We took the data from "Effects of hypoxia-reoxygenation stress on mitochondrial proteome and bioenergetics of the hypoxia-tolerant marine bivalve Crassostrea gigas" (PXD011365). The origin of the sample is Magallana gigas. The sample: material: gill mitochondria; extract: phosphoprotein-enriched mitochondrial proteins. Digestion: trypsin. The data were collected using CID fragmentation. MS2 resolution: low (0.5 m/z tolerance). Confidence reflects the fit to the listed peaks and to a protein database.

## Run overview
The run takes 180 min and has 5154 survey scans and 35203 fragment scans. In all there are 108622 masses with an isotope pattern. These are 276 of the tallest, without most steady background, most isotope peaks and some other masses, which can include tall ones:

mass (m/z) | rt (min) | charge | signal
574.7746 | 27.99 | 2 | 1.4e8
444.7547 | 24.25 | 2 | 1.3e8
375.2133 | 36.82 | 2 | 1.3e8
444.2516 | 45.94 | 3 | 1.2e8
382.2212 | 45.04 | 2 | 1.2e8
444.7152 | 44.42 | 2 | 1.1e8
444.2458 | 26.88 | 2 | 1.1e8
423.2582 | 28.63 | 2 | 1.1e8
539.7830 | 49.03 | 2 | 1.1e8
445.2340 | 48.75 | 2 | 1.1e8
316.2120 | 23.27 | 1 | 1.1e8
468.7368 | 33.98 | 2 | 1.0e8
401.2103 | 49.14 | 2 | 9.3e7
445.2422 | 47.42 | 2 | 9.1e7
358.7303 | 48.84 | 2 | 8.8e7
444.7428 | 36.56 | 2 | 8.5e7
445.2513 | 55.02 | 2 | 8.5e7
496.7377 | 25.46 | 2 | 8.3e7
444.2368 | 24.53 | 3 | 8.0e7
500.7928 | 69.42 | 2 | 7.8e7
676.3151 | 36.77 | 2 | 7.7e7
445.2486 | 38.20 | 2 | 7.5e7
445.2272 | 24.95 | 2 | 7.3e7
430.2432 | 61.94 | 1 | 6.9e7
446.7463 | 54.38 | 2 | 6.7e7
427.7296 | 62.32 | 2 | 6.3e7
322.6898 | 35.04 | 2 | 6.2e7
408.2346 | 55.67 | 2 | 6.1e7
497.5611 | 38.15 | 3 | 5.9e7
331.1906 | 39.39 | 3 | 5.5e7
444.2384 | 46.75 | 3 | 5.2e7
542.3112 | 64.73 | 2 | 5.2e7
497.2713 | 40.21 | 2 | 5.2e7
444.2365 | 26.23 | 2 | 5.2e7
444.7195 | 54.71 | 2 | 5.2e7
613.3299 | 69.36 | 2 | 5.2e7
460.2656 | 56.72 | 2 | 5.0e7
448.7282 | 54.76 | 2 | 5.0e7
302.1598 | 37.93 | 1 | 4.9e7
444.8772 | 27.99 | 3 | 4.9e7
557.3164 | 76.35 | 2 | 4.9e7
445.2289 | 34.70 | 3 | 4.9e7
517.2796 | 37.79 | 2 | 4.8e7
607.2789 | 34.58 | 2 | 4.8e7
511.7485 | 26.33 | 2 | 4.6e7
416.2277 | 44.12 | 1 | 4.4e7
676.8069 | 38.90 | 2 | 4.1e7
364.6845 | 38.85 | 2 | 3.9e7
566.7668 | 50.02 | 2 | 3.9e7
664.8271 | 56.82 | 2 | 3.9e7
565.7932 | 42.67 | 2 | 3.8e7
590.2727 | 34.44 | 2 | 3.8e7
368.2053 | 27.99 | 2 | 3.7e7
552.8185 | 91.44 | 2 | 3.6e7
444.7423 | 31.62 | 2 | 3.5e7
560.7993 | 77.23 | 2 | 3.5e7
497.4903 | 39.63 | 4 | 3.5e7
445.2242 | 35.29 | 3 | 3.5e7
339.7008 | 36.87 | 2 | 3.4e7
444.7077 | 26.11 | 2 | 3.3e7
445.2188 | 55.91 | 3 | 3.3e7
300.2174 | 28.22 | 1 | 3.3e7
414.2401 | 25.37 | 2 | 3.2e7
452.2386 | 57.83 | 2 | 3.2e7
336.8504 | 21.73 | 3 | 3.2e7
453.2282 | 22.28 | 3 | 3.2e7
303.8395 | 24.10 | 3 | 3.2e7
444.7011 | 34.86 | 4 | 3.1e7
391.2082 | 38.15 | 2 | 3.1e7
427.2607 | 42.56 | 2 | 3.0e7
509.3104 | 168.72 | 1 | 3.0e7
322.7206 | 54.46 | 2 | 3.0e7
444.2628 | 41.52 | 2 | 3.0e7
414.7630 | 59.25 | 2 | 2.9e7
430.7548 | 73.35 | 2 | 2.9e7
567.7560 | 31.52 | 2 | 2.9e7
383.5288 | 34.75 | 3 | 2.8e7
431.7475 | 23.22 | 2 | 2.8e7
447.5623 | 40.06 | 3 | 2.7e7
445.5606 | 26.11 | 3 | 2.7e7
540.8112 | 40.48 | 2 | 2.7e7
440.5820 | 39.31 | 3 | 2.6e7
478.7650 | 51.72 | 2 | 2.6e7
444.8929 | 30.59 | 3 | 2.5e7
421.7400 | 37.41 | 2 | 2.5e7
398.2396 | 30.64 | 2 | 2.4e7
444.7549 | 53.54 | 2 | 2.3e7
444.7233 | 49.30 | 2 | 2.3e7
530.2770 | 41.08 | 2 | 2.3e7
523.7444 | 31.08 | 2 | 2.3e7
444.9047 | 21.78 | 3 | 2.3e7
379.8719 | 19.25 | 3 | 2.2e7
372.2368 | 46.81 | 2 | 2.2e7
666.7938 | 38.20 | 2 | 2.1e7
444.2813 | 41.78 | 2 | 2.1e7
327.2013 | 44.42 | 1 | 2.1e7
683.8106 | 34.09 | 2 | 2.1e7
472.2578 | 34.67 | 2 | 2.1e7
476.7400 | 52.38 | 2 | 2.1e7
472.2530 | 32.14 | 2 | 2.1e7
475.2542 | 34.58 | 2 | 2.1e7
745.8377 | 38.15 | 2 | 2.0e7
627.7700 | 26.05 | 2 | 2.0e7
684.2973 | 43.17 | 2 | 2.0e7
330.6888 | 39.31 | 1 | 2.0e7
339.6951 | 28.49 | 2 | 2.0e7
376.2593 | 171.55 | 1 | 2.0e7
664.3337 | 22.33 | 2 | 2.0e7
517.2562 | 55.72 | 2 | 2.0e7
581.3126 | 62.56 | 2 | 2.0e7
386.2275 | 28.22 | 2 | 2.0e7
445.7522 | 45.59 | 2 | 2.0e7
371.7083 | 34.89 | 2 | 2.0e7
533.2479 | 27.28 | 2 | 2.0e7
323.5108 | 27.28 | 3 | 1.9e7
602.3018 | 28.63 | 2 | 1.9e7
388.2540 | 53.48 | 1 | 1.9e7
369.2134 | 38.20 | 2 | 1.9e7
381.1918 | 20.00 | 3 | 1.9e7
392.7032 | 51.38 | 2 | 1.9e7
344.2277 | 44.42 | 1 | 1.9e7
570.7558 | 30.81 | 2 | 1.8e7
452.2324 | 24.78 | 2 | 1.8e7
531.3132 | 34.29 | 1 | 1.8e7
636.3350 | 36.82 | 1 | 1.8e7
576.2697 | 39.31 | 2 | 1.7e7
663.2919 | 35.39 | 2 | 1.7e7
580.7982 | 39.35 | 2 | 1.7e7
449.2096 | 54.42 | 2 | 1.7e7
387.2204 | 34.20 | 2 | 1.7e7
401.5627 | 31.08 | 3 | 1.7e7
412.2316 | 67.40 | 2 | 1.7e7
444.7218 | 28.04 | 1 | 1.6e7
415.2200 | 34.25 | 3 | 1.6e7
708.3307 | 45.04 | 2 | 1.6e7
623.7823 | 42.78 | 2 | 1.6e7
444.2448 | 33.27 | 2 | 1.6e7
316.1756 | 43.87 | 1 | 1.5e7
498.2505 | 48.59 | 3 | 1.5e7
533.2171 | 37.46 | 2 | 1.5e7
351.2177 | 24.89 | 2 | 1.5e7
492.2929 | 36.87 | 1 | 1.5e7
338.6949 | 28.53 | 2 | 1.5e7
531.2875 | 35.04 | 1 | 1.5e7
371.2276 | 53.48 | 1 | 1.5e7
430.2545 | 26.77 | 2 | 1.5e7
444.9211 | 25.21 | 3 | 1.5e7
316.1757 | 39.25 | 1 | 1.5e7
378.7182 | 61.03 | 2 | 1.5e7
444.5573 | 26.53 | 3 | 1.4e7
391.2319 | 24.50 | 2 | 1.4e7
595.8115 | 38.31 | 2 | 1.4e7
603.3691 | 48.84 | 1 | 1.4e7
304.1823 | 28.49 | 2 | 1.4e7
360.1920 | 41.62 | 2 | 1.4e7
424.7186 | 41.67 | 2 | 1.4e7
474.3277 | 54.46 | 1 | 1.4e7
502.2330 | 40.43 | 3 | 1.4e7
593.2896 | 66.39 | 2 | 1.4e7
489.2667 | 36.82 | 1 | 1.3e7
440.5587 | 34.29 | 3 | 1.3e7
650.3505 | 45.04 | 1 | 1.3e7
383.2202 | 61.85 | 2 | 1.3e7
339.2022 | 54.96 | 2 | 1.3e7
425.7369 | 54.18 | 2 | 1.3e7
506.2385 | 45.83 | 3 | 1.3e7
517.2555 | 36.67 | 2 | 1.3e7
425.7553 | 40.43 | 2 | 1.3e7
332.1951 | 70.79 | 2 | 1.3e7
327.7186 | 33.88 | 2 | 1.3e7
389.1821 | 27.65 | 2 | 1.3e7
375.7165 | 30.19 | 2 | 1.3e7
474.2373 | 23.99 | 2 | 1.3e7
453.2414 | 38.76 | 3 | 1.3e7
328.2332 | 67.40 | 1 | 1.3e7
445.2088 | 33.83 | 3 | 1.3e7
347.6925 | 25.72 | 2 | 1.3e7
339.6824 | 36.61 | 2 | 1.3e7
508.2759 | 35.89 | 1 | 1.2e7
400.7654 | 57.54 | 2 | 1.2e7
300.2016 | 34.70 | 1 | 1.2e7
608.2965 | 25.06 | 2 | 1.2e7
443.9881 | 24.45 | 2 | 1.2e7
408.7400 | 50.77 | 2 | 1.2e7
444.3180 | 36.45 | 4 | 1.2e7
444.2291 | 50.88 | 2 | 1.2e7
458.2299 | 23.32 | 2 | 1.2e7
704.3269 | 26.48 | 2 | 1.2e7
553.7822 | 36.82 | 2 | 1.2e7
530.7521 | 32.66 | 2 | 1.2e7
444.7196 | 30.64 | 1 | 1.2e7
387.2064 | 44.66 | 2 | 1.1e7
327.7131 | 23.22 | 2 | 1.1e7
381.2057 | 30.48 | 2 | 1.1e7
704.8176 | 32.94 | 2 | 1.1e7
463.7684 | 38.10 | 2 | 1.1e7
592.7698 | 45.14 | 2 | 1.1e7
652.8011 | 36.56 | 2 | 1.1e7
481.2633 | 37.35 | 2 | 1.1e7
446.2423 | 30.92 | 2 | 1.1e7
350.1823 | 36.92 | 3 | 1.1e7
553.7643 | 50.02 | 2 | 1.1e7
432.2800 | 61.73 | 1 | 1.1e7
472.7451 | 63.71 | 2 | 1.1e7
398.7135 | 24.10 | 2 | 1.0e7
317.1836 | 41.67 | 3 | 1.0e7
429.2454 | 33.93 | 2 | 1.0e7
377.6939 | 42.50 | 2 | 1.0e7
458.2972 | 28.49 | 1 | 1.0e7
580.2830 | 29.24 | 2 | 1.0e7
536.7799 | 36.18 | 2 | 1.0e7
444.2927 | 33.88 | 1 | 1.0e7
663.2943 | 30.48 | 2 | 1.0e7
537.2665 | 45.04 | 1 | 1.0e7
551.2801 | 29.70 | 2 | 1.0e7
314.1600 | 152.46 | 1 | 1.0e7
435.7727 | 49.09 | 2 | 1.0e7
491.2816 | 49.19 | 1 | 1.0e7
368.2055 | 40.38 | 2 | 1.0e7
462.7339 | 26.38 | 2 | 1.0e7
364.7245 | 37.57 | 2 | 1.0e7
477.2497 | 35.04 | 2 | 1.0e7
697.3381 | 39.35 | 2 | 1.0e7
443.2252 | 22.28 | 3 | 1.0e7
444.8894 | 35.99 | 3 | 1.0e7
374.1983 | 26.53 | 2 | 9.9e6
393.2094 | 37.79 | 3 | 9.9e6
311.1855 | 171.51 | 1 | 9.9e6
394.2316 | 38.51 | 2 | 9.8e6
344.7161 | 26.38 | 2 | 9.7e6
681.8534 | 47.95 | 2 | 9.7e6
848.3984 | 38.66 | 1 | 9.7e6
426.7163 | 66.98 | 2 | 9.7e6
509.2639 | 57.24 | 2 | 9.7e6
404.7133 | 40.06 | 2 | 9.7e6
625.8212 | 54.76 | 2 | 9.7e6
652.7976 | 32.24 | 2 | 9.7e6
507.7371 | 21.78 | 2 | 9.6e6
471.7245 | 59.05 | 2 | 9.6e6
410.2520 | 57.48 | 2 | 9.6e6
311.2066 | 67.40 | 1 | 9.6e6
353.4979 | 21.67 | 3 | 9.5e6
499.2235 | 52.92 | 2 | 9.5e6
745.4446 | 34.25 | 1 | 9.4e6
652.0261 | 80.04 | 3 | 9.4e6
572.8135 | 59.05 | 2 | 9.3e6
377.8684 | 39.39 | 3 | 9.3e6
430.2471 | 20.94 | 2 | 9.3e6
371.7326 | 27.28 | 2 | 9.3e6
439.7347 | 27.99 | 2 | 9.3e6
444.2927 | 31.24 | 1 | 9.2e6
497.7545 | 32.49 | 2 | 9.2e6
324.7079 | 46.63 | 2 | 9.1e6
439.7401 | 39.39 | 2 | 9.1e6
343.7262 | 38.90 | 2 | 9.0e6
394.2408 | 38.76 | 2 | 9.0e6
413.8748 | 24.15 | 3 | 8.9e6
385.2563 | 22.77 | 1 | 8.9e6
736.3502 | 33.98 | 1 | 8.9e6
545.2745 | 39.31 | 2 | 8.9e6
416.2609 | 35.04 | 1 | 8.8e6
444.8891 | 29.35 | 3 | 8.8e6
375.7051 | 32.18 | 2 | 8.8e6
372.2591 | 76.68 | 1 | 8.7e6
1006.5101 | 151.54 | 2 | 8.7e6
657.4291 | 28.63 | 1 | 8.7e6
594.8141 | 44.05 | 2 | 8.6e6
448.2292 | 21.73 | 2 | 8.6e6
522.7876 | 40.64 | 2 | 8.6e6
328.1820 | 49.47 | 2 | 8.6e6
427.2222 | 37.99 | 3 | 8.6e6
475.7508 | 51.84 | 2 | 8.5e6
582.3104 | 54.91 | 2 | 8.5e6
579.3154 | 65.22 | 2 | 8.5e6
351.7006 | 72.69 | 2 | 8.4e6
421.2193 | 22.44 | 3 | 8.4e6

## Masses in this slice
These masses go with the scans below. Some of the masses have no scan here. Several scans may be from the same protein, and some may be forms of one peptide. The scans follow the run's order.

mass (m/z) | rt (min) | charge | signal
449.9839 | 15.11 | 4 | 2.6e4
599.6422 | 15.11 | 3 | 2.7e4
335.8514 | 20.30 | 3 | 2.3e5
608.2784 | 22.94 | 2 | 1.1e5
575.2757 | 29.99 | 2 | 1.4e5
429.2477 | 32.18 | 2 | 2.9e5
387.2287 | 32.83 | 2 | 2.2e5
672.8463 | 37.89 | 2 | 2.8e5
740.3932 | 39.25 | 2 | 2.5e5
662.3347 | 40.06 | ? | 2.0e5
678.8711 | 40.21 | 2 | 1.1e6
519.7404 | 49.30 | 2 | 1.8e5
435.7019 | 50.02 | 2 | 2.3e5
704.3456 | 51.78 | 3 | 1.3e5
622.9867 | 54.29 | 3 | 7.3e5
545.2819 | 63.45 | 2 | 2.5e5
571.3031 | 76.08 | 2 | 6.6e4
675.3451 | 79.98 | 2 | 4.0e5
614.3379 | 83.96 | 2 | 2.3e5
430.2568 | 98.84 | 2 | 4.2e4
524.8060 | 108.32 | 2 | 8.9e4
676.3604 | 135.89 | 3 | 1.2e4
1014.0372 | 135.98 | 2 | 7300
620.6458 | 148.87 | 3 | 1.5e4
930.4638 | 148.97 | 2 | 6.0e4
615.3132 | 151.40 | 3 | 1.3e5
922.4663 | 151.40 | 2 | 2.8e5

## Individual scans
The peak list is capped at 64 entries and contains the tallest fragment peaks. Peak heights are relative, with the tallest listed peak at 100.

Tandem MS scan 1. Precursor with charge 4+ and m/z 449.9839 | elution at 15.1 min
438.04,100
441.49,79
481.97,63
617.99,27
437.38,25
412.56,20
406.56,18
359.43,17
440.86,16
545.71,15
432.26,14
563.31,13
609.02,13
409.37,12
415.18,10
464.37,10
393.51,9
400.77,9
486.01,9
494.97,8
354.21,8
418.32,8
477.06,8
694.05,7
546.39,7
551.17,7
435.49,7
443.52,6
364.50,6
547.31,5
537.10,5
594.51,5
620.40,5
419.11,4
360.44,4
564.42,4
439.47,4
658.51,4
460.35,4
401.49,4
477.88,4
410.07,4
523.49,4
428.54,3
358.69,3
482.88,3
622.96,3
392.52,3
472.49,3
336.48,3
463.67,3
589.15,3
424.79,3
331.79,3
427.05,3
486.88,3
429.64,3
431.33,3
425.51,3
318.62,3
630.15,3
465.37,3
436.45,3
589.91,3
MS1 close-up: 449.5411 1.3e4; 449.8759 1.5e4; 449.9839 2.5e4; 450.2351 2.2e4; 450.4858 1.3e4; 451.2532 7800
Ions assigned:
481.97	y11(2+)
617.99	y14(2+)
412.56	y14(3+)
464.37	b4
563.31	b5
620.40	b6
438.04	b9-18(2+)
494.97	b11-18(2+)
393.51	y13(3+) or b3
465.37	b4 M+1
564.42	b5 M+1
Assignment: KTYAVGSQGGGGVDTSGKK (very strong, 99%)
From: Class II aldolase/adducin N-terminal domain-containing protein (A0A8W8IMS4, Magallana gigas)

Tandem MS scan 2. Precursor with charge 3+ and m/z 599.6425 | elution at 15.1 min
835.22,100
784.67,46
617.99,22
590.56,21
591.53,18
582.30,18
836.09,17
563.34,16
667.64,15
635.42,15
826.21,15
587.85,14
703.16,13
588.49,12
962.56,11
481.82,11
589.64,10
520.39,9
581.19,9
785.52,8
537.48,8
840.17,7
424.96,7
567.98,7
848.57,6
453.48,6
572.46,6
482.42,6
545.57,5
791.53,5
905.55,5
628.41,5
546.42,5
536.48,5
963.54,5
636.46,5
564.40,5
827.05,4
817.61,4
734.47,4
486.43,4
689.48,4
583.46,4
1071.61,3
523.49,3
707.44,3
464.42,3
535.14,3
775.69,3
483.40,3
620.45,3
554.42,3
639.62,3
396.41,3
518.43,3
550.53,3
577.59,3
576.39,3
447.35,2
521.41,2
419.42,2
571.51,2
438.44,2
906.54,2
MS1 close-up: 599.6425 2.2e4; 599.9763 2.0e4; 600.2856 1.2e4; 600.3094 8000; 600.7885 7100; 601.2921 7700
The same neutral mass as scan 1, in a different charge state and at about the same time. Recurring here: that scan's b4, b5, b6, y11(2+) and y14(2+).
Ions assigned:
419.42	y4
520.39	y5
635.42	y6
734.47	y7
791.53	y8
848.57	y9
424.96	y9(2+)
905.55	y10
453.48	y10(2+)
962.56	y11
481.82	y11(2+)
617.99	y14(2+)
667.64	y15(2+)
703.16	y16(2+)
784.67	y17(2+)
835.22	y18(2+)
464.42	b4
563.34	b5
620.45	b6
707.44	b7
826.21	b18(2+) or y18-18(2+)
521.41	y5 M+1
564.40	b5 M+1
636.46	y6 M+1
906.54	y10 M+1
963.54	y11 M+1
Assignment: KTYAVGSQGGGGVDTSGKK (very strong, 99%)
From: Class II aldolase/adducin N-terminal domain-containing protein (A0A8W8IMS4, Magallana gigas)

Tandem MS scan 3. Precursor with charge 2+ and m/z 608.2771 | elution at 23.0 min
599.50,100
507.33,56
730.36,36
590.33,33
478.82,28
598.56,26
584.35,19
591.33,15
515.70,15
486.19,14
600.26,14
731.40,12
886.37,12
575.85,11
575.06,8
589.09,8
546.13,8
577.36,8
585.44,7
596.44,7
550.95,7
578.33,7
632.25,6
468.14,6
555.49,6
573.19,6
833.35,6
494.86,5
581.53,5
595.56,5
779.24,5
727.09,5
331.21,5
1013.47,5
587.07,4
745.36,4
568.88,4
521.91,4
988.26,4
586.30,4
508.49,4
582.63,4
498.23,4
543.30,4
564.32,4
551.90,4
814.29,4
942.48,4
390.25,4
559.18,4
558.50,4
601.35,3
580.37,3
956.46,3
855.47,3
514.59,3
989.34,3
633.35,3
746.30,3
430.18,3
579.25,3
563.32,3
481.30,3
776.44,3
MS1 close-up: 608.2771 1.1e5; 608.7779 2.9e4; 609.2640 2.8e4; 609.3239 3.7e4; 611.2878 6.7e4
Ions assigned:
390.25	y3
546.13	y5
730.36	y7
956.46	y9
478.82	y9(2+)
1013.47	y10
507.33	y10(2+)
486.19	b5
468.14	b5-18
599.50	parent-18(2+)
731.40	y7 M+1
Assignment: DSGPEPSGVQDK (very strong, 99%)
From: RalA-binding protein 1 (CGI_10002645, K1PTH5, Magallana gigas)

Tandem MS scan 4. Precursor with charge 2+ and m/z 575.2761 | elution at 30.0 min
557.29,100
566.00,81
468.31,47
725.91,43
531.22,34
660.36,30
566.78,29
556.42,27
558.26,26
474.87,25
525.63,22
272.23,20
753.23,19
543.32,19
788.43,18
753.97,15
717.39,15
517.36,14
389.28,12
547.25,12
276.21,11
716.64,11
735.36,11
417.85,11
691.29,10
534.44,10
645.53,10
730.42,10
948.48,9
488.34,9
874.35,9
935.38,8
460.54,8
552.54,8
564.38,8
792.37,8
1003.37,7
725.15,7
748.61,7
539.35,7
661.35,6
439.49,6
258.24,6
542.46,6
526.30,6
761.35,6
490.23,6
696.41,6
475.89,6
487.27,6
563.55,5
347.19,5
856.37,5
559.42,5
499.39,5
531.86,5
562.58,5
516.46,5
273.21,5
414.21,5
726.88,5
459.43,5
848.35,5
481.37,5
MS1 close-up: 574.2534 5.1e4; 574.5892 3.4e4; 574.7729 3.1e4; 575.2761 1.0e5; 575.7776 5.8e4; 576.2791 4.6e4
Ions assigned:
276.21	y2
389.28	y3
488.34	y4
660.36	y6
788.43	y7
935.38	y8
468.31	y8(2+)
490.23	b4
547.25	b5
761.35	b7
874.35	b8
1003.37	b9
258.24	y2-18
856.37	b8-18
566.00	parent-18(2+)
661.35	y6 M+1
Assignment: VDM(ox)QGDVIEK (very strong, 99%)
From: Class II aldolase/adducin N-terminal domain-containing protein (A0A8W8IMS4, Magallana gigas)

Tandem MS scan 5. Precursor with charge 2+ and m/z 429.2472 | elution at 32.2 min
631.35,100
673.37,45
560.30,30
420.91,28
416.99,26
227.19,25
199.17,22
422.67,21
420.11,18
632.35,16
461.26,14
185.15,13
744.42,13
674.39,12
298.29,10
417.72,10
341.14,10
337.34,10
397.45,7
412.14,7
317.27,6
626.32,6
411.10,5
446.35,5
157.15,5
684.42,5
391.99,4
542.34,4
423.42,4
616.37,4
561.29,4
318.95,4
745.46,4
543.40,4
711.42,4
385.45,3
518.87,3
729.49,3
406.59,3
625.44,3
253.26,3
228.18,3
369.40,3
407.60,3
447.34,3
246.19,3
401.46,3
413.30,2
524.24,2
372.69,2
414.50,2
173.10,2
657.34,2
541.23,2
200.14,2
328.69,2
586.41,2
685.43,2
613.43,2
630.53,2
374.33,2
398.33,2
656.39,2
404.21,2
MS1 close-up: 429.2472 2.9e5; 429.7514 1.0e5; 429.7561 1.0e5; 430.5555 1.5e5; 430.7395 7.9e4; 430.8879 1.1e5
Ions assigned:
246.19	y2
317.27	y3
446.35	y4
560.30	y5
673.37	y6
337.34	y6(2+)
744.42	y7
185.15	b2
298.29	b3
541.23	b5
542.34	y5-18
656.39	y6-17
524.24	b5-17
420.11	parent-18(2+)
561.29	y5 M+1
674.39	y6 M+1
745.46	y7 M+1
Assignment: IALNEAAR (very strong, 99%)
From: 26S proteasome non-ATPase regulatory subunit 8 (CGI_10014835, K1QVR0, Magallana gigas)

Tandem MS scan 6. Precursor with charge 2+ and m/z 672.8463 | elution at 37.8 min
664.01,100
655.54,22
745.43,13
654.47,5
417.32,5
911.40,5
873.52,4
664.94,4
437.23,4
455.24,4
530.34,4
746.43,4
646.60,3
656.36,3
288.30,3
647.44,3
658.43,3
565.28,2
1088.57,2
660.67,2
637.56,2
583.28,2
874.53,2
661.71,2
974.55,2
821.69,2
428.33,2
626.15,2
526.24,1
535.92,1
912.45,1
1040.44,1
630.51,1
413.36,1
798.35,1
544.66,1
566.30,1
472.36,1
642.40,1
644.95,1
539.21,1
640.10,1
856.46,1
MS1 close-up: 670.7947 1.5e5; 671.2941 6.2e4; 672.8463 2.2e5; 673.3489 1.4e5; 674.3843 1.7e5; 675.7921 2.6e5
Ions assigned:
288.30	y2
417.32	y3
530.34	y4
658.43	y5
745.43	y6
873.52	y7
437.23	y7(2+)
1088.57	y9
455.24	b4-17
583.28	b5-17
911.40	b8-17
664.01	parent-18(2+)
746.43	y6 M+1
874.53	y7 M+1
912.45	b8-17 M+1
Assignment: QQNTQSQLELR (very strong, 99%)
From: FYVE-type domain-containing protein (A0A8W8KK63, Magallana gigas)

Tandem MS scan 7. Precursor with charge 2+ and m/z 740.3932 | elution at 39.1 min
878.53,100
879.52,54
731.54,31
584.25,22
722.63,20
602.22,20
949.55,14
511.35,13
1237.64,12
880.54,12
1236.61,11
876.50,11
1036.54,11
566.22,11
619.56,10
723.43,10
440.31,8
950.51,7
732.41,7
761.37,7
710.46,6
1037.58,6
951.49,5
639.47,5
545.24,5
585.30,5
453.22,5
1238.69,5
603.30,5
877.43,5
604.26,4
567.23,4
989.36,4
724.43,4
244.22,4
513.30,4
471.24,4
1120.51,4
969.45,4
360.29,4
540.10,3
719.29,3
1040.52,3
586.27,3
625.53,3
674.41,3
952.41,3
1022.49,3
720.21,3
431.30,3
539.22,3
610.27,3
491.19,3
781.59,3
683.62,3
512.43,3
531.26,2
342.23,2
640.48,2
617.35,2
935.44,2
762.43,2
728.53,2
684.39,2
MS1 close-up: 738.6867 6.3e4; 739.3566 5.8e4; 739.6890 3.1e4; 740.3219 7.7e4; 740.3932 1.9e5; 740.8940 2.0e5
Ions assigned:
244.22	y2
440.31	y4
511.35	y5
639.47	y6
710.46	y7
781.59	y8
878.53	y9
949.55	y10
1036.54	y11
1237.64	y14
619.56	y14(2+)
531.26	b6
602.22	b7
969.45	b11
1040.52	b12
1236.61	b14
513.30	b6-18
584.25	b7-18
1022.49	b12-18
1120.51	b13-17
731.54	parent-18(2+)
512.43	y5 M+1
603.30	b7 M+1
640.48	y6 M+1
879.52	y9 M+1
950.51	y10 M+1
1037.58	y11 M+1
1238.69	y14 M+1
Assignment: LEGGSSAPAAQAPVPK (very strong, 99%)
From: Elongation factor 1-delta (A0A8W8N8R6, Magallana gigas)

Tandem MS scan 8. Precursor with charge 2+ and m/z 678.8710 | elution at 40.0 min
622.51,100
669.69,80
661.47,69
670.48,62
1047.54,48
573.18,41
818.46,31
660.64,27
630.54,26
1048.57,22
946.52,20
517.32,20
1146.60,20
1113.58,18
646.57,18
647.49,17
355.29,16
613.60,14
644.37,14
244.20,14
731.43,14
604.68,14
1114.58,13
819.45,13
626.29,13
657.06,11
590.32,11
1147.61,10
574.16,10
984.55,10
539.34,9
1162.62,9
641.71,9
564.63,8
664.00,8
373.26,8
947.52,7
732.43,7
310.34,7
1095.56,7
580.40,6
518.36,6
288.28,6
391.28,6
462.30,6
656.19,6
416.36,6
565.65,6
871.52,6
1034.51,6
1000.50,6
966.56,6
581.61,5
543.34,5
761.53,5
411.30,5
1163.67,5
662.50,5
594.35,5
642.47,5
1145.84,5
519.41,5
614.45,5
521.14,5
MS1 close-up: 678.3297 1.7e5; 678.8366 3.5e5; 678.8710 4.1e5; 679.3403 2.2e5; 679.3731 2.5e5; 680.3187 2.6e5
Ions assigned:
244.20	y2
373.26	y3
543.34	y5
644.37	y6
731.43	y7
818.46	y8
946.52	y9
1047.54	y10
1146.60	y11
622.51	y12(2+)
310.34	b3
411.30	b4
539.34	b5
626.29	b6
984.55	b10
1113.58	b11
355.29	y3-18
966.56	b10-18
1095.56	b11-18
669.69	parent-18(2+)
732.43	y7 M+1
819.45	y8 M+1
947.52	y9 M+1
1048.57	y10 M+1
1114.58	b11 M+1
1147.61	y11 M+1
Assignment: LPVTQSSTAVEPK (very strong, 99%)
From: Sorting nexin-2 (CGI_10006533, K1Q9D7, Magallana gigas)

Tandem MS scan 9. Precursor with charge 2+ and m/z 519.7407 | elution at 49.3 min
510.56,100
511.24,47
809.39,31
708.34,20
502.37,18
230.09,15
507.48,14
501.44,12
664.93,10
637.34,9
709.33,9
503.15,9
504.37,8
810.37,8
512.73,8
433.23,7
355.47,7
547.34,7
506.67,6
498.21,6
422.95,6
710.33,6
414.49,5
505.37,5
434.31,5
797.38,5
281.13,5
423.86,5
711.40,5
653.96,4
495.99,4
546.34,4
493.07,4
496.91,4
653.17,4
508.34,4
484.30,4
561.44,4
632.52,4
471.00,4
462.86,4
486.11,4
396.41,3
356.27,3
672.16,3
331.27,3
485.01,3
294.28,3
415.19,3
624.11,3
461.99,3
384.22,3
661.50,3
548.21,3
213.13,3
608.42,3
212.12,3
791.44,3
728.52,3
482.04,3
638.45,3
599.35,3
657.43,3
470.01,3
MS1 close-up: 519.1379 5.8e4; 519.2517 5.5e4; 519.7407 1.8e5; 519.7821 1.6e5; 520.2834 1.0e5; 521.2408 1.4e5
Ions assigned:
294.28	y2
637.34	y5
708.34	y6
809.39	y7
230.09	b2
331.27	b3
791.44	y7-18
212.12	b2-18
213.13	b2-17
384.22	b4-18
510.56	parent-18(2+)
638.45	y5 M+1
709.33	y6 M+1
810.37	y7 M+1
Assignment: NDTADEVFK (very strong, 98%)
From: Sorting nexin-27 (A0A8W8I886, Magallana gigas)

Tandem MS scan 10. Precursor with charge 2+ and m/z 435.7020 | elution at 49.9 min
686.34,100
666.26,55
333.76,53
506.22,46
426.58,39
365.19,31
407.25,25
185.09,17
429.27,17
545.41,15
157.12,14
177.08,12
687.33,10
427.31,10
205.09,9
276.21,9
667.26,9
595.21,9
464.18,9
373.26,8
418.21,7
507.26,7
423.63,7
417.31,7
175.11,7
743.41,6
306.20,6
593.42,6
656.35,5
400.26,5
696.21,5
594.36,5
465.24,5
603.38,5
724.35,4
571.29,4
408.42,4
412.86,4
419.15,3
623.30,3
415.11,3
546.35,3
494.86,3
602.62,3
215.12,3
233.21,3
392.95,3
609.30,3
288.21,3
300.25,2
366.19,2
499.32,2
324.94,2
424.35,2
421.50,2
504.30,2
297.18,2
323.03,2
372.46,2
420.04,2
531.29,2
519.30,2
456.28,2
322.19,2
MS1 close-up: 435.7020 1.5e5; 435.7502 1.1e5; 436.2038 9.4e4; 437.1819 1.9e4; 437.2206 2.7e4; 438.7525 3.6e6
Ions assigned:
175.11	y1
276.21	y2
407.25	y3
506.22	y4
666.26	y5
333.76	y5(2+)
205.09	b2
365.19	b3
464.18	b4
595.21	b5
696.21	b6
157.12	y1-18
177.08	a2
426.58	parent-18(2+)
366.19	b3 M+1
408.42	y3 M+1
507.26	y4 M+1
667.26	y5 M+1
Assignment: GFC(cam)VMTR (very strong, 99%)
From: Ubiquinone biosynthesis protein (A0A8W8JCR9, Magallana gigas)

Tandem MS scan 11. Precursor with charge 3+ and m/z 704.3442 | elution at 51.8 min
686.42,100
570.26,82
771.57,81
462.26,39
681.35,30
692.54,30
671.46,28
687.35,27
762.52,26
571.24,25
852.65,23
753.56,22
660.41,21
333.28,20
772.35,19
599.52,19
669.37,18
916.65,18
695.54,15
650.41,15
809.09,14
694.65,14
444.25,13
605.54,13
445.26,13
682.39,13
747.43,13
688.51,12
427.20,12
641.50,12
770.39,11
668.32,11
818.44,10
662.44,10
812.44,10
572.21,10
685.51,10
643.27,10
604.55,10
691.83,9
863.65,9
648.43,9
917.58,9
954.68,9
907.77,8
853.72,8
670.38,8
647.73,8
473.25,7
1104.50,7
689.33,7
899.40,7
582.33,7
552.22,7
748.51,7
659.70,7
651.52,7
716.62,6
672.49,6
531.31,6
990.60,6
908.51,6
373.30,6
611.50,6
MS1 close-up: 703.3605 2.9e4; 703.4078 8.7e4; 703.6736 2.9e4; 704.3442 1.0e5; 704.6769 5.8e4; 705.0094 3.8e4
Ions assigned:
473.25	y5
570.26	y6
812.44	y8
899.40	y9
671.46	y13(2+)
863.65	y17(2+)
582.33	b6
669.37	b7
770.39	b8
650.41	b13(2+)
771.57	b15(2+)
954.68	b19(2+)
552.22	y6-18
762.52	b15-18(2+)
571.24	y6 M+1
670.38	b7 M+1
Assignment: AKGEPVSTPTEDSLEPGPDGK (very strong, 99%)
From: Class II aldolase/adducin N-terminal domain-containing protein (A0A8W8IMS4, Magallana gigas)

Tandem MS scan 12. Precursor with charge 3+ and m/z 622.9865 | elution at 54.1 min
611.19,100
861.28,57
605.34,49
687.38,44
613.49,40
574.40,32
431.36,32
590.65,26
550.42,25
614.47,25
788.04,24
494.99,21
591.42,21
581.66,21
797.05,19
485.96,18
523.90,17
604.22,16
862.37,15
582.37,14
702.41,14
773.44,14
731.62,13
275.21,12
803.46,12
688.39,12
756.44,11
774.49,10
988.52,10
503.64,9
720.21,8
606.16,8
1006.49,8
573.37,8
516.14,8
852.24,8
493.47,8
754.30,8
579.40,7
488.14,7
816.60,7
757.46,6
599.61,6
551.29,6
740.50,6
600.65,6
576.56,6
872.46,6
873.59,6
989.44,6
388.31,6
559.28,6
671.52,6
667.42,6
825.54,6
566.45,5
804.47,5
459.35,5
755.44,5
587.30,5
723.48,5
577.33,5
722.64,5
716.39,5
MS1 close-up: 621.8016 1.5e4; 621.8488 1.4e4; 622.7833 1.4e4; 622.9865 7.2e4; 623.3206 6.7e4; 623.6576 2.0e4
Ions assigned:
275.21	y3
388.31	y4
516.14	y5
687.38	y7
431.36	y8(2+)
523.90	y10(2+)
574.40	y11(2+)
720.21	b6
1006.49	b9
590.65	b10(2+)
740.50	b13(2+)
797.05	b14(2+)
825.54	b15(2+)
702.41	b6-18
803.46	b7-18
988.52	b9-18
788.04	b14-18(2+)
494.99	b9-18(2+) or y9(2+)
861.28	y8 or b16(2+)
688.39	y7 M+1
Assignment: EIVHLQTGQC(pam)GNQIGAK (strong, 90%)
From: a variant or close relative of Tubulin beta chain (CGI_10012330, K1R7V7, Magallana gigas)

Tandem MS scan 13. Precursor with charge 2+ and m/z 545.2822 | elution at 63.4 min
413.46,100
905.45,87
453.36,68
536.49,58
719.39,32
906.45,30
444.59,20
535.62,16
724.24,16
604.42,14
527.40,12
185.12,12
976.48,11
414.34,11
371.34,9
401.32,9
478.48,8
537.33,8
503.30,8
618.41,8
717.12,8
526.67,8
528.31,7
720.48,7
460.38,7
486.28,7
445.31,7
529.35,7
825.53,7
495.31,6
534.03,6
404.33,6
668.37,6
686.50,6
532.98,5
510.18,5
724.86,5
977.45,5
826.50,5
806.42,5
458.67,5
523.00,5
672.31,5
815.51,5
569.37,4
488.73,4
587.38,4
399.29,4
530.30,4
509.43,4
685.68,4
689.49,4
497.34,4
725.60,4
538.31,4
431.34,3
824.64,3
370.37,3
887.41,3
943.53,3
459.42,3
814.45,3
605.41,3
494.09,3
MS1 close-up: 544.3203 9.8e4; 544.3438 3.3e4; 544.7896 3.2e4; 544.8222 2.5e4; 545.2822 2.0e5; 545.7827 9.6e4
Ions assigned:
404.33	y3
503.30	y4
604.42	y5
719.39	y6
905.45	y7
453.36	y7(2+)
976.48	y8
488.73	y8(2+)
185.12	b2
371.34	b3
686.50	b6
814.45	b7
943.53	b8
887.41	y7-18
569.37	b5-18
668.37	b6-18
536.49	parent-18(2+)
605.41	y5 M+1
720.48	y6 M+1
906.45	y7 M+1
977.45	y8 M+1
Assignment: IAWDTVQEK (very strong, 99%)
From: Tetraspanin (A0A8W8NEU4, Magallana gigas)

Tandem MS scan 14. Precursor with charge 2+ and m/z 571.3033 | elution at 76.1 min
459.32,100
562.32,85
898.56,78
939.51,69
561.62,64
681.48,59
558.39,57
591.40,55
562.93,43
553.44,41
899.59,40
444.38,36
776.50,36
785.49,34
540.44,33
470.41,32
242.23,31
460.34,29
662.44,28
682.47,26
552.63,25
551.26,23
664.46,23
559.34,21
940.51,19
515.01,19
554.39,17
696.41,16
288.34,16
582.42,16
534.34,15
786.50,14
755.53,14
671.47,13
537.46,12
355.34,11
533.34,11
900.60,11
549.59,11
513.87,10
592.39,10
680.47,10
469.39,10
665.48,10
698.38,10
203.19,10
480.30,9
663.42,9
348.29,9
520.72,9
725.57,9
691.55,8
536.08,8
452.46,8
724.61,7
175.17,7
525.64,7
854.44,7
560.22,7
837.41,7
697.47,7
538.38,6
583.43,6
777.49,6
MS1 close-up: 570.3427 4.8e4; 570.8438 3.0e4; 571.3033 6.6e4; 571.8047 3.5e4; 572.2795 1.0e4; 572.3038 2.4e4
Ions assigned:
288.34	y2
444.38	y4
591.40	y5
662.44	y6
776.50	y7
939.51	y8
470.41	y8(2+)
203.19	b2
480.30	b4
551.26	b5
698.38	b6
854.44	b8
348.29	b3-18
533.34	b5-18
534.34	b5-17
837.41	b8-17
562.32	parent-18(2+)
592.39	y5 M+1
663.42	y6 M+1
777.49	y7 M+1
940.51	y8 M+1
Assignment: TTYNAFGVIR (very strong, 99%)
From: glutamate carboxypeptidase II (A0A8W8I032, Magallana gigas)

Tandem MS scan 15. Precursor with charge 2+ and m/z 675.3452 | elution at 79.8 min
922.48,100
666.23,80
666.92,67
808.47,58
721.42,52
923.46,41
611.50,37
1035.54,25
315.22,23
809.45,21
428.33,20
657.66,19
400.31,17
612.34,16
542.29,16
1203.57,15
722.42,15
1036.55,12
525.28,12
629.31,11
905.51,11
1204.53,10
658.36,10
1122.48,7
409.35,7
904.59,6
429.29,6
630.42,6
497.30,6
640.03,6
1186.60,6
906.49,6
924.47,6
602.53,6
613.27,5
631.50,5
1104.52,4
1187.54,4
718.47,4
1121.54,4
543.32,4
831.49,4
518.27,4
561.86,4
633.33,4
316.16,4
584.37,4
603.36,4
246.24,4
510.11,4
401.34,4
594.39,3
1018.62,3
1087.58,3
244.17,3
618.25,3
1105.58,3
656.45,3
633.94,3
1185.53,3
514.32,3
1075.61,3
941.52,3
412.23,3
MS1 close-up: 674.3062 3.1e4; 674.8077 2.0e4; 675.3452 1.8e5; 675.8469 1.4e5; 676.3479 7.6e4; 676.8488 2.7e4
Ions assigned:
246.24	y2
409.35	y3
721.42	y6
808.47	y7
922.48	y8
1035.54	y9
518.27	y9(2+)
611.50	y10(2+)
640.03	y11(2+)
315.22	b3
428.33	b4
542.29	b5
629.31	b6
941.52	b9
1104.52	b10
1203.57	b11
905.51	y8-17
1018.62	y9-17
525.28	b5-17
1087.58	b10-17
1185.53	b11-18
1186.60	b11-17
400.31	a4
514.32	a5
666.23	parent-18(2+)
429.29	b4 M+1
543.32	b5 M+1
722.42	y6 M+1
809.45	y7 M+1
906.49	y8-17 M+1
923.46	y8 M+1
1036.55	y9 M+1
1105.58	b10 M+1
1187.54	b11-17 M+1
1204.53	b11 M+1
Assignment: AGWLNSPNTYVK (very strong, 99%)
From: Class II aldolase/adducin N-terminal domain-containing protein (A0A8W8IMS4, Magallana gigas)

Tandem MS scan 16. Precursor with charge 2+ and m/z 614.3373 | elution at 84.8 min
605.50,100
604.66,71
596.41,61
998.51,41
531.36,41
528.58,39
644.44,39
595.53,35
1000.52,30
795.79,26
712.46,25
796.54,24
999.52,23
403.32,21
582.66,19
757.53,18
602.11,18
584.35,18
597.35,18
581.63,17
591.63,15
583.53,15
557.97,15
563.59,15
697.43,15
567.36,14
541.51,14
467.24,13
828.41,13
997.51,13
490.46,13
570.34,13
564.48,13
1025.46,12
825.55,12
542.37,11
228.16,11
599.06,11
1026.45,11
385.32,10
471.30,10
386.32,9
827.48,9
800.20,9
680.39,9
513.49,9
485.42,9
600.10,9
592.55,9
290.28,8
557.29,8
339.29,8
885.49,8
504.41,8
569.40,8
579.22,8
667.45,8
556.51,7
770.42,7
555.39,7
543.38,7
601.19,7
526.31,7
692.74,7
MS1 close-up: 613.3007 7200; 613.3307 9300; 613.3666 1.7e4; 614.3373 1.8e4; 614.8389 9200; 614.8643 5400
Ions assigned:
290.28	y2
403.32	y3
531.36	y4
644.44	y5
757.53	y6
885.49	y7
1000.52	y8
557.97	y9(2+)
228.16	b2
471.30	b4
584.35	b5
697.43	b6
825.55	b7
385.32	y3-18
567.36	b5-17
680.39	b6-17
556.51	a5
605.50	parent-18(2+)
Assignment: INDQLLQLDR (very strong, 99%)
From: glutamate carboxypeptidase II (A0A8W8I032, Magallana gigas)

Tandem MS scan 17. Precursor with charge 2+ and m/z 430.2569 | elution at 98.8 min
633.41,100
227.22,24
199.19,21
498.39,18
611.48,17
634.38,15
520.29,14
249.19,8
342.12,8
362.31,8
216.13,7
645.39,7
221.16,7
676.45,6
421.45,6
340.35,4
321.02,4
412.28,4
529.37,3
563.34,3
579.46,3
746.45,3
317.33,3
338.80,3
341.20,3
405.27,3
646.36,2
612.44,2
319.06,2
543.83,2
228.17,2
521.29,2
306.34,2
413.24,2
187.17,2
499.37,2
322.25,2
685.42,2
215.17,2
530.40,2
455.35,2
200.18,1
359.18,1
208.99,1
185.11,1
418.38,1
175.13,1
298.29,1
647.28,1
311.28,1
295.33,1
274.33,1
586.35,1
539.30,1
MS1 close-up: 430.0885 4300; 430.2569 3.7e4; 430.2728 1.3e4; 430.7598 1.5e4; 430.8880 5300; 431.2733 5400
Ions assigned:
405.27	y3
520.29	y4
633.41	y5
317.33	y5(2+)
746.45	y6
227.22	b2
340.35	b3
199.19	a2
521.29	y4 M+1
634.38	y5 M+1
Assignment: LLLDMVR (very strong, 99%)
From: Novel STAND NTPase 3 domain-containing protein (A0A8W8JBX9, Magallana gigas)

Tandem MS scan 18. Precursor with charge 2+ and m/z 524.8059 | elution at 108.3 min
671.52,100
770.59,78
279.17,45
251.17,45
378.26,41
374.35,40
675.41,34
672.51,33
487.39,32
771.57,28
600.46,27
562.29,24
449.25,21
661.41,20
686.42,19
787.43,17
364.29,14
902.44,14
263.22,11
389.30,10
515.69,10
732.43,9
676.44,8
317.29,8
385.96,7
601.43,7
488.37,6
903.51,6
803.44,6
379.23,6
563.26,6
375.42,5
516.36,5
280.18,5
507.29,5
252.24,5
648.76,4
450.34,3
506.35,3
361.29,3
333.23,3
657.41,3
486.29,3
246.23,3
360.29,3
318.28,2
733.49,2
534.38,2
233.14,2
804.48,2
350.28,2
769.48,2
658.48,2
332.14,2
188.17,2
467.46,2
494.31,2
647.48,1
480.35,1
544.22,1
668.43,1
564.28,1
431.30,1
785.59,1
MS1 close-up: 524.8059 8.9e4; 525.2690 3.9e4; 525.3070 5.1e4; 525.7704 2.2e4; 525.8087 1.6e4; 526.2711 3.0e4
Ions assigned:
246.23	y2
317.29	y3
374.35	y4
487.39	y5
600.46	y6
671.52	y7
770.59	y8
385.96	y8(2+)
279.17	b2
378.26	b3
449.25	b4
562.29	b5
675.41	b6
732.43	b7
803.44	b8
902.44	b9
360.29	b3-18
431.30	b4-18
657.41	b6-18
251.17	a2
350.28	a3
534.38	a5
515.69	parent-18(2+)
375.42	y4 M+1
379.23	b3 M+1
450.34	b4 M+1
488.37	y5 M+1
563.26	b5 M+1
601.43	y6 M+1
672.51	y7 M+1
676.44	b6 M+1
733.49	b7 M+1
771.57	y8 M+1
804.48	b8 M+1
903.51	b9 M+1
Assignment: DYVALLGAVK (very strong, 99%)
From: Sorting nexin-2 (CGI_10006533, K1Q9D7, Magallana gigas)

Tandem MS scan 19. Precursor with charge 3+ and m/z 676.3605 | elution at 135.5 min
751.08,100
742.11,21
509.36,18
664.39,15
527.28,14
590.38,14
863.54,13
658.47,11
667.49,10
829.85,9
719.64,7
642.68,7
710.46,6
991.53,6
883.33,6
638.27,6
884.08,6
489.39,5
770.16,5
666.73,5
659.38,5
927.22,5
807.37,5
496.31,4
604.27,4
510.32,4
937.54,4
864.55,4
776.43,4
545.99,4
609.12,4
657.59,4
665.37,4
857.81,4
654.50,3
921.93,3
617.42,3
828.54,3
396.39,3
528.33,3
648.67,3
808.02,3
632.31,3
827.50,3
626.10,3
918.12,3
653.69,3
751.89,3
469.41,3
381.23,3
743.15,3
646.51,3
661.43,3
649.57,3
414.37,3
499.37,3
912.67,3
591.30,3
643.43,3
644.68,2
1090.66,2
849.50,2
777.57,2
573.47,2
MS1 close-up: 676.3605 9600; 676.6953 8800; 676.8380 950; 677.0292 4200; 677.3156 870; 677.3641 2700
Ions assigned:
489.39	y4
590.38	y5
776.43	y6
863.54	y7
991.53	y8
1090.66	y9
751.08	y13(2+)
414.37	b4
527.28	b5
937.54	b9
742.11	y13-18(2+)
509.36	b5-18
528.33	b5 M+1
591.30	y5 M+1
777.57	y6 M+1
864.55	y7 M+1
Assignment: AIQTLPQNAVQSWTNLSR (very strong, 99%)
From: Ubiquinone biosynthesis protein (A0A8W8JCR9, Magallana gigas)

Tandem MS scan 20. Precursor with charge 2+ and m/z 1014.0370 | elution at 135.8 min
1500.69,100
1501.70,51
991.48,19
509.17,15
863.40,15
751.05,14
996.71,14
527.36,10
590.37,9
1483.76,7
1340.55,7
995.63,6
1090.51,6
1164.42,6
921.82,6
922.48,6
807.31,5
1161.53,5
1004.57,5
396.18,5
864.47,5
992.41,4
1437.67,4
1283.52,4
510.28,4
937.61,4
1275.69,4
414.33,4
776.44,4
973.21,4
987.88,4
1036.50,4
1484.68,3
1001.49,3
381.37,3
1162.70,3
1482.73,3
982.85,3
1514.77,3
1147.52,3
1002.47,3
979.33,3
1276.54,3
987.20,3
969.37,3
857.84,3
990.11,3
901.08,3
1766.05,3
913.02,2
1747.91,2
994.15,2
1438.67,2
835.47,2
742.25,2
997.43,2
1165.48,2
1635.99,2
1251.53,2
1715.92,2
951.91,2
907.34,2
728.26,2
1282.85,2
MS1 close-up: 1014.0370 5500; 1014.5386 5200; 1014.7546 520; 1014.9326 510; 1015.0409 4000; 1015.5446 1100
The same neutral mass as scan 19, at another charge and at about the same time. Recurring here: scan 19's b5, b9, y5, y6, y7, y8, y9 and y13(2+).
Ions assigned:
590.37	y5
776.44	y6
863.40	y7
991.48	y8
1090.51	y9
1161.53	y10
1275.69	y11
1500.69	y13
751.05	y13(2+)
414.33	b4
527.36	b5
937.61	b9
1036.50	b10
1251.53	b12
1437.67	b13
1482.73	y13-18
1483.76	y13-17
396.18	b4-18
509.17	b5-18
1147.52	b11-17
1747.91	b16-18
864.47	y7 M+1
992.41	y8 M+1
1162.70	y10 M+1
1276.54	y11 M+1
1438.67	b13 M+1
1484.68	y13-17 M+1
1501.70	y13 M+1
Assignment: AIQTLPQNAVQSWTNLSR (very strong, 99%)
From: Ubiquinone biosynthesis protein (A0A8W8JCR9, Magallana gigas)

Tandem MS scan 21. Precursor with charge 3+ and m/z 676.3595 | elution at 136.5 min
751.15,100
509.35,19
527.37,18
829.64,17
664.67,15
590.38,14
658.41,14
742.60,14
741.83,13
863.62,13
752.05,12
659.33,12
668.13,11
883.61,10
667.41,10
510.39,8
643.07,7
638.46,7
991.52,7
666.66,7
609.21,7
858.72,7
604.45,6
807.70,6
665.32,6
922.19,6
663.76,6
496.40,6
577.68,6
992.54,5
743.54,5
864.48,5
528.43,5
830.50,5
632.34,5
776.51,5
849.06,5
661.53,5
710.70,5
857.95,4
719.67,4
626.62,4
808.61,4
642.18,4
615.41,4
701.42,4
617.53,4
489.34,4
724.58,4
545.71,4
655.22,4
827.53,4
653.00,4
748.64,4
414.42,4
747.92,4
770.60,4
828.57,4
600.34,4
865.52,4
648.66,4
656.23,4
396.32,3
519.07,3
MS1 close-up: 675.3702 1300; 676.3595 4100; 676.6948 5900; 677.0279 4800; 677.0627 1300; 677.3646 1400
Same neutral mass as scan 20, at another charge. Shared peaks include that scan's b5, y5, y6, y7, y8 and y13(2+).
Ions assigned:
489.34	y4
590.38	y5
776.51	y6
863.62	y7
991.52	y8
751.15	y13(2+)
857.95	y15(2+)
527.37	b5
883.61	b16(2+)
509.35	b5-18
510.39	b5-18 M+1
528.43	b5 M+1
864.48	y7 M+1
992.54	y8 M+1
Assignment: AIQTLPQNAVQSWTNLSR (very strong, 99%)
From: Ubiquinone biosynthesis protein (A0A8W8JCR9, Magallana gigas)

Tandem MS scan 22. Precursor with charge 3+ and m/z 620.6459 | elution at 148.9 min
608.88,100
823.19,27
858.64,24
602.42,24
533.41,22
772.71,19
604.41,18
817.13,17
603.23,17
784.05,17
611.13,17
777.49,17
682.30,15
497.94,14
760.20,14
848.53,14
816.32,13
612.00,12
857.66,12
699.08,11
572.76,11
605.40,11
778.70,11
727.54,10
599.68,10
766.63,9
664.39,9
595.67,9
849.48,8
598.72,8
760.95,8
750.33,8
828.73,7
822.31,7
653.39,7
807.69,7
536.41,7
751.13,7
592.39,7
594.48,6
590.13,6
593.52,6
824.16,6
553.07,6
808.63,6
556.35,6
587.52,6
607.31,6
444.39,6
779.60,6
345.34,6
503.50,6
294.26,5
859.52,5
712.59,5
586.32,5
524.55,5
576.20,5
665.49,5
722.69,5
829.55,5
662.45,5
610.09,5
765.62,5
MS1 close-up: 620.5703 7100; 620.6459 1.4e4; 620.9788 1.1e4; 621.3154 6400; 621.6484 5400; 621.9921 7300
Ions assigned:
294.26	y2
536.41	y4
664.39	y5
777.49	y6
848.53	y7
604.41	y11(2+)
653.39	b6
598.72	b12(2+)
784.05	b15(2+)
857.66	b16(2+)
497.94	b10-18(2+)
533.41	b11-18(2+)
727.54	y13(2+) or b14(2+)
665.49	y5 M+1
849.48	y7 M+1
Assignment: M(ox)SATFVGNSTAIQELFK (strong, 90%)
From: Tubulin beta chain (CGI_10012330, K1R7V7, Magallana gigas)

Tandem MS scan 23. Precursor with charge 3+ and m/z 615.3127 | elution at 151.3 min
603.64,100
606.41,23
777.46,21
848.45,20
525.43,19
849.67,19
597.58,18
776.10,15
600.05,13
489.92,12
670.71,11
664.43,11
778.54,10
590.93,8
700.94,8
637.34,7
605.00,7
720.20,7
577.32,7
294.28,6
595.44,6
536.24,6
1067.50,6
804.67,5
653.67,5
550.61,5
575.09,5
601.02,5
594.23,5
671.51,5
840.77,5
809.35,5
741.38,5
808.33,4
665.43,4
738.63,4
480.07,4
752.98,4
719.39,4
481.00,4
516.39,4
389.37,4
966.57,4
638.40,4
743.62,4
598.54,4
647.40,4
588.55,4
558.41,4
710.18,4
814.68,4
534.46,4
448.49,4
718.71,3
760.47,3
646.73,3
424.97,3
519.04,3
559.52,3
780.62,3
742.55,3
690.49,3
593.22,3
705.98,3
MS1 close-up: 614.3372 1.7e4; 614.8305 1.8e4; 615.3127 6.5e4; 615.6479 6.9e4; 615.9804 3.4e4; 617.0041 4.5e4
Relative to scan 22, the neutral mass is about 16.00 Da lighter. The peaks in common include scan 22's y2, y4, y5, y6 and y7. Moved by the same mass, divided by the ion's charge: that scan's b6 to 637.34, b12(2+) to 590.93, b15(2+) to 776.10.
Ions assigned:
294.28	y2
536.24	y4
664.43	y5
777.46	y6
848.45	y7
637.34	b6
808.33	b8
1067.50	b11
590.93	b12(2+)
776.10	b15(2+)
760.47	y6-17
489.92	b10-18(2+)
525.43	b11-18(2+)
638.40	b6 M+1
665.43	y5 M+1
778.54	y6 M+1
Assignment: MSATFVGNSTAIQELFK (very strong, 99%)
From: Tubulin beta chain (CGI_10012330, K1R7V7, Magallana gigas)

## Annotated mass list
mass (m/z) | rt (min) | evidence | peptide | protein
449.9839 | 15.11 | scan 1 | KTYAVGSQGGGGVDTSGKK | Class II aldolase/adducin N-terminal domain-containing protein (A0A8W8IMS4)
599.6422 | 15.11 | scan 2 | KTYAVGSQGGGGVDTSGKK | Class II aldolase/adducin N-terminal domain-containing protein (A0A8W8IMS4)
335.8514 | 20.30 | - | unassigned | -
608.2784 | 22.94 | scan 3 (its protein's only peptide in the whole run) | DSGPEPSGVQDK | RalA-binding protein 1 (K1PTH5) (rests on one peptide)
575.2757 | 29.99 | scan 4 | VDM(ox)QGDVIEK | Class II aldolase/adducin N-terminal domain-containing protein (A0A8W8IMS4)
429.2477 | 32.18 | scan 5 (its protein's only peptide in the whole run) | IALNEAAR | 26S proteasome non-ATPase regulatory subunit 8 (K1QVR0) (rests on one peptide)
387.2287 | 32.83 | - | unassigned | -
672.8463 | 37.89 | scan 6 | QQNTQSQLELR | FYVE-type domain-containing protein (A0A8W8KK63)
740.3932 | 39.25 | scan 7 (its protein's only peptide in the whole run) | LEGGSSAPAAQAPVPK | Elongation factor 1-delta (A0A8W8N8R6) (rests on one peptide)
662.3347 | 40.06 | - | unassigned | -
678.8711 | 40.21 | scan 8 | LPVTQSSTAVEPK | Sorting nexin-2 (K1Q9D7)
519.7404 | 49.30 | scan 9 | NDTADEVFK | Sorting nexin-27 (A0A8W8I886)
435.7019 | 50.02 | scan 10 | GFC(cam)VMTR | Ubiquinone biosynthesis protein (A0A8W8JCR9)
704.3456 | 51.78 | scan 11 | AKGEPVSTPTEDSLEPGPDGK | Class II aldolase/adducin N-terminal domain-containing protein (A0A8W8IMS4)
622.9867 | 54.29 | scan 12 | EIVHLQTGQC(pam)GNQIGAK | a variant or close relative of Tubulin beta chain (K1R7V7)
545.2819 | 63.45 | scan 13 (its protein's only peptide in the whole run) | IAWDTVQEK | Tetraspanin (A0A8W8NEU4) (rests on one peptide)
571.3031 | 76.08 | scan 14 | TTYNAFGVIR | glutamate carboxypeptidase II (A0A8W8I032)
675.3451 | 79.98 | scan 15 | AGWLNSPNTYVK | Class II aldolase/adducin N-terminal domain-containing protein (A0A8W8IMS4)
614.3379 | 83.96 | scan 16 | INDQLLQLDR | glutamate carboxypeptidase II (A0A8W8I032)
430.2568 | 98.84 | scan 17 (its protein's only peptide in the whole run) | LLLDMVR | Novel STAND NTPase 3 domain-containing protein (A0A8W8JBX9) (rests on one peptide)
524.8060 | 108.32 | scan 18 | DYVALLGAVK | Sorting nexin-2 (K1Q9D7)
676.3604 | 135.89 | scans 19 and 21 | AIQTLPQNAVQSWTNLSR | Ubiquinone biosynthesis protein (A0A8W8JCR9)
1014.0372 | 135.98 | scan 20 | AIQTLPQNAVQSWTNLSR | Ubiquinone biosynthesis protein (A0A8W8JCR9)
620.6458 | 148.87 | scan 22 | M(ox)SATFVGNSTAIQELFK | Tubulin beta chain (K1R7V7)
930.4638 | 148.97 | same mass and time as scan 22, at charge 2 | M(ox)SATFVGNSTAIQELFK | Tubulin beta chain (K1R7V7)
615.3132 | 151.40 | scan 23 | MSATFVGNSTAIQELFK | Tubulin beta chain (K1R7V7)
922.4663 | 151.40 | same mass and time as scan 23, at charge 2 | MSATFVGNSTAIQELFK | Tubulin beta chain (K1R7V7)

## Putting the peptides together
- Scans 1, 2, 4, 11 and 15: 4 peptides of Class II aldolase/adducin N-terminal domain-containing protein (A0A8W8IMS4, Magallana gigas). These scans cover residues 177-186, 326-344, 427-438 and 589-609 of its 830 residues.
- Scans 8 and 18: 2 peptides of Sorting nexin-2 (CGI_10006533, K1Q9D7, Magallana gigas). These scans cover residues 104-116 and 388-397 of its 512 residues.
- Scans 10, 19, 20 and 21: 2 peptides of Ubiquinone biosynthesis protein (A0A8W8JCR9, Magallana gigas). These scans cover residues 207-224 and 305-311 of its 319 residues.
- Scans 12, 22 and 23: 2 peptides of Tubulin beta chain (CGI_10012330, K1R7V7, Magallana gigas) or of its close relatives.
- Scans 14 and 16: 2 peptides of glutamate carboxypeptidase II (A0A8W8I032, Magallana gigas). These scans cover residues 368-377 and 675-684 of its 767 residues.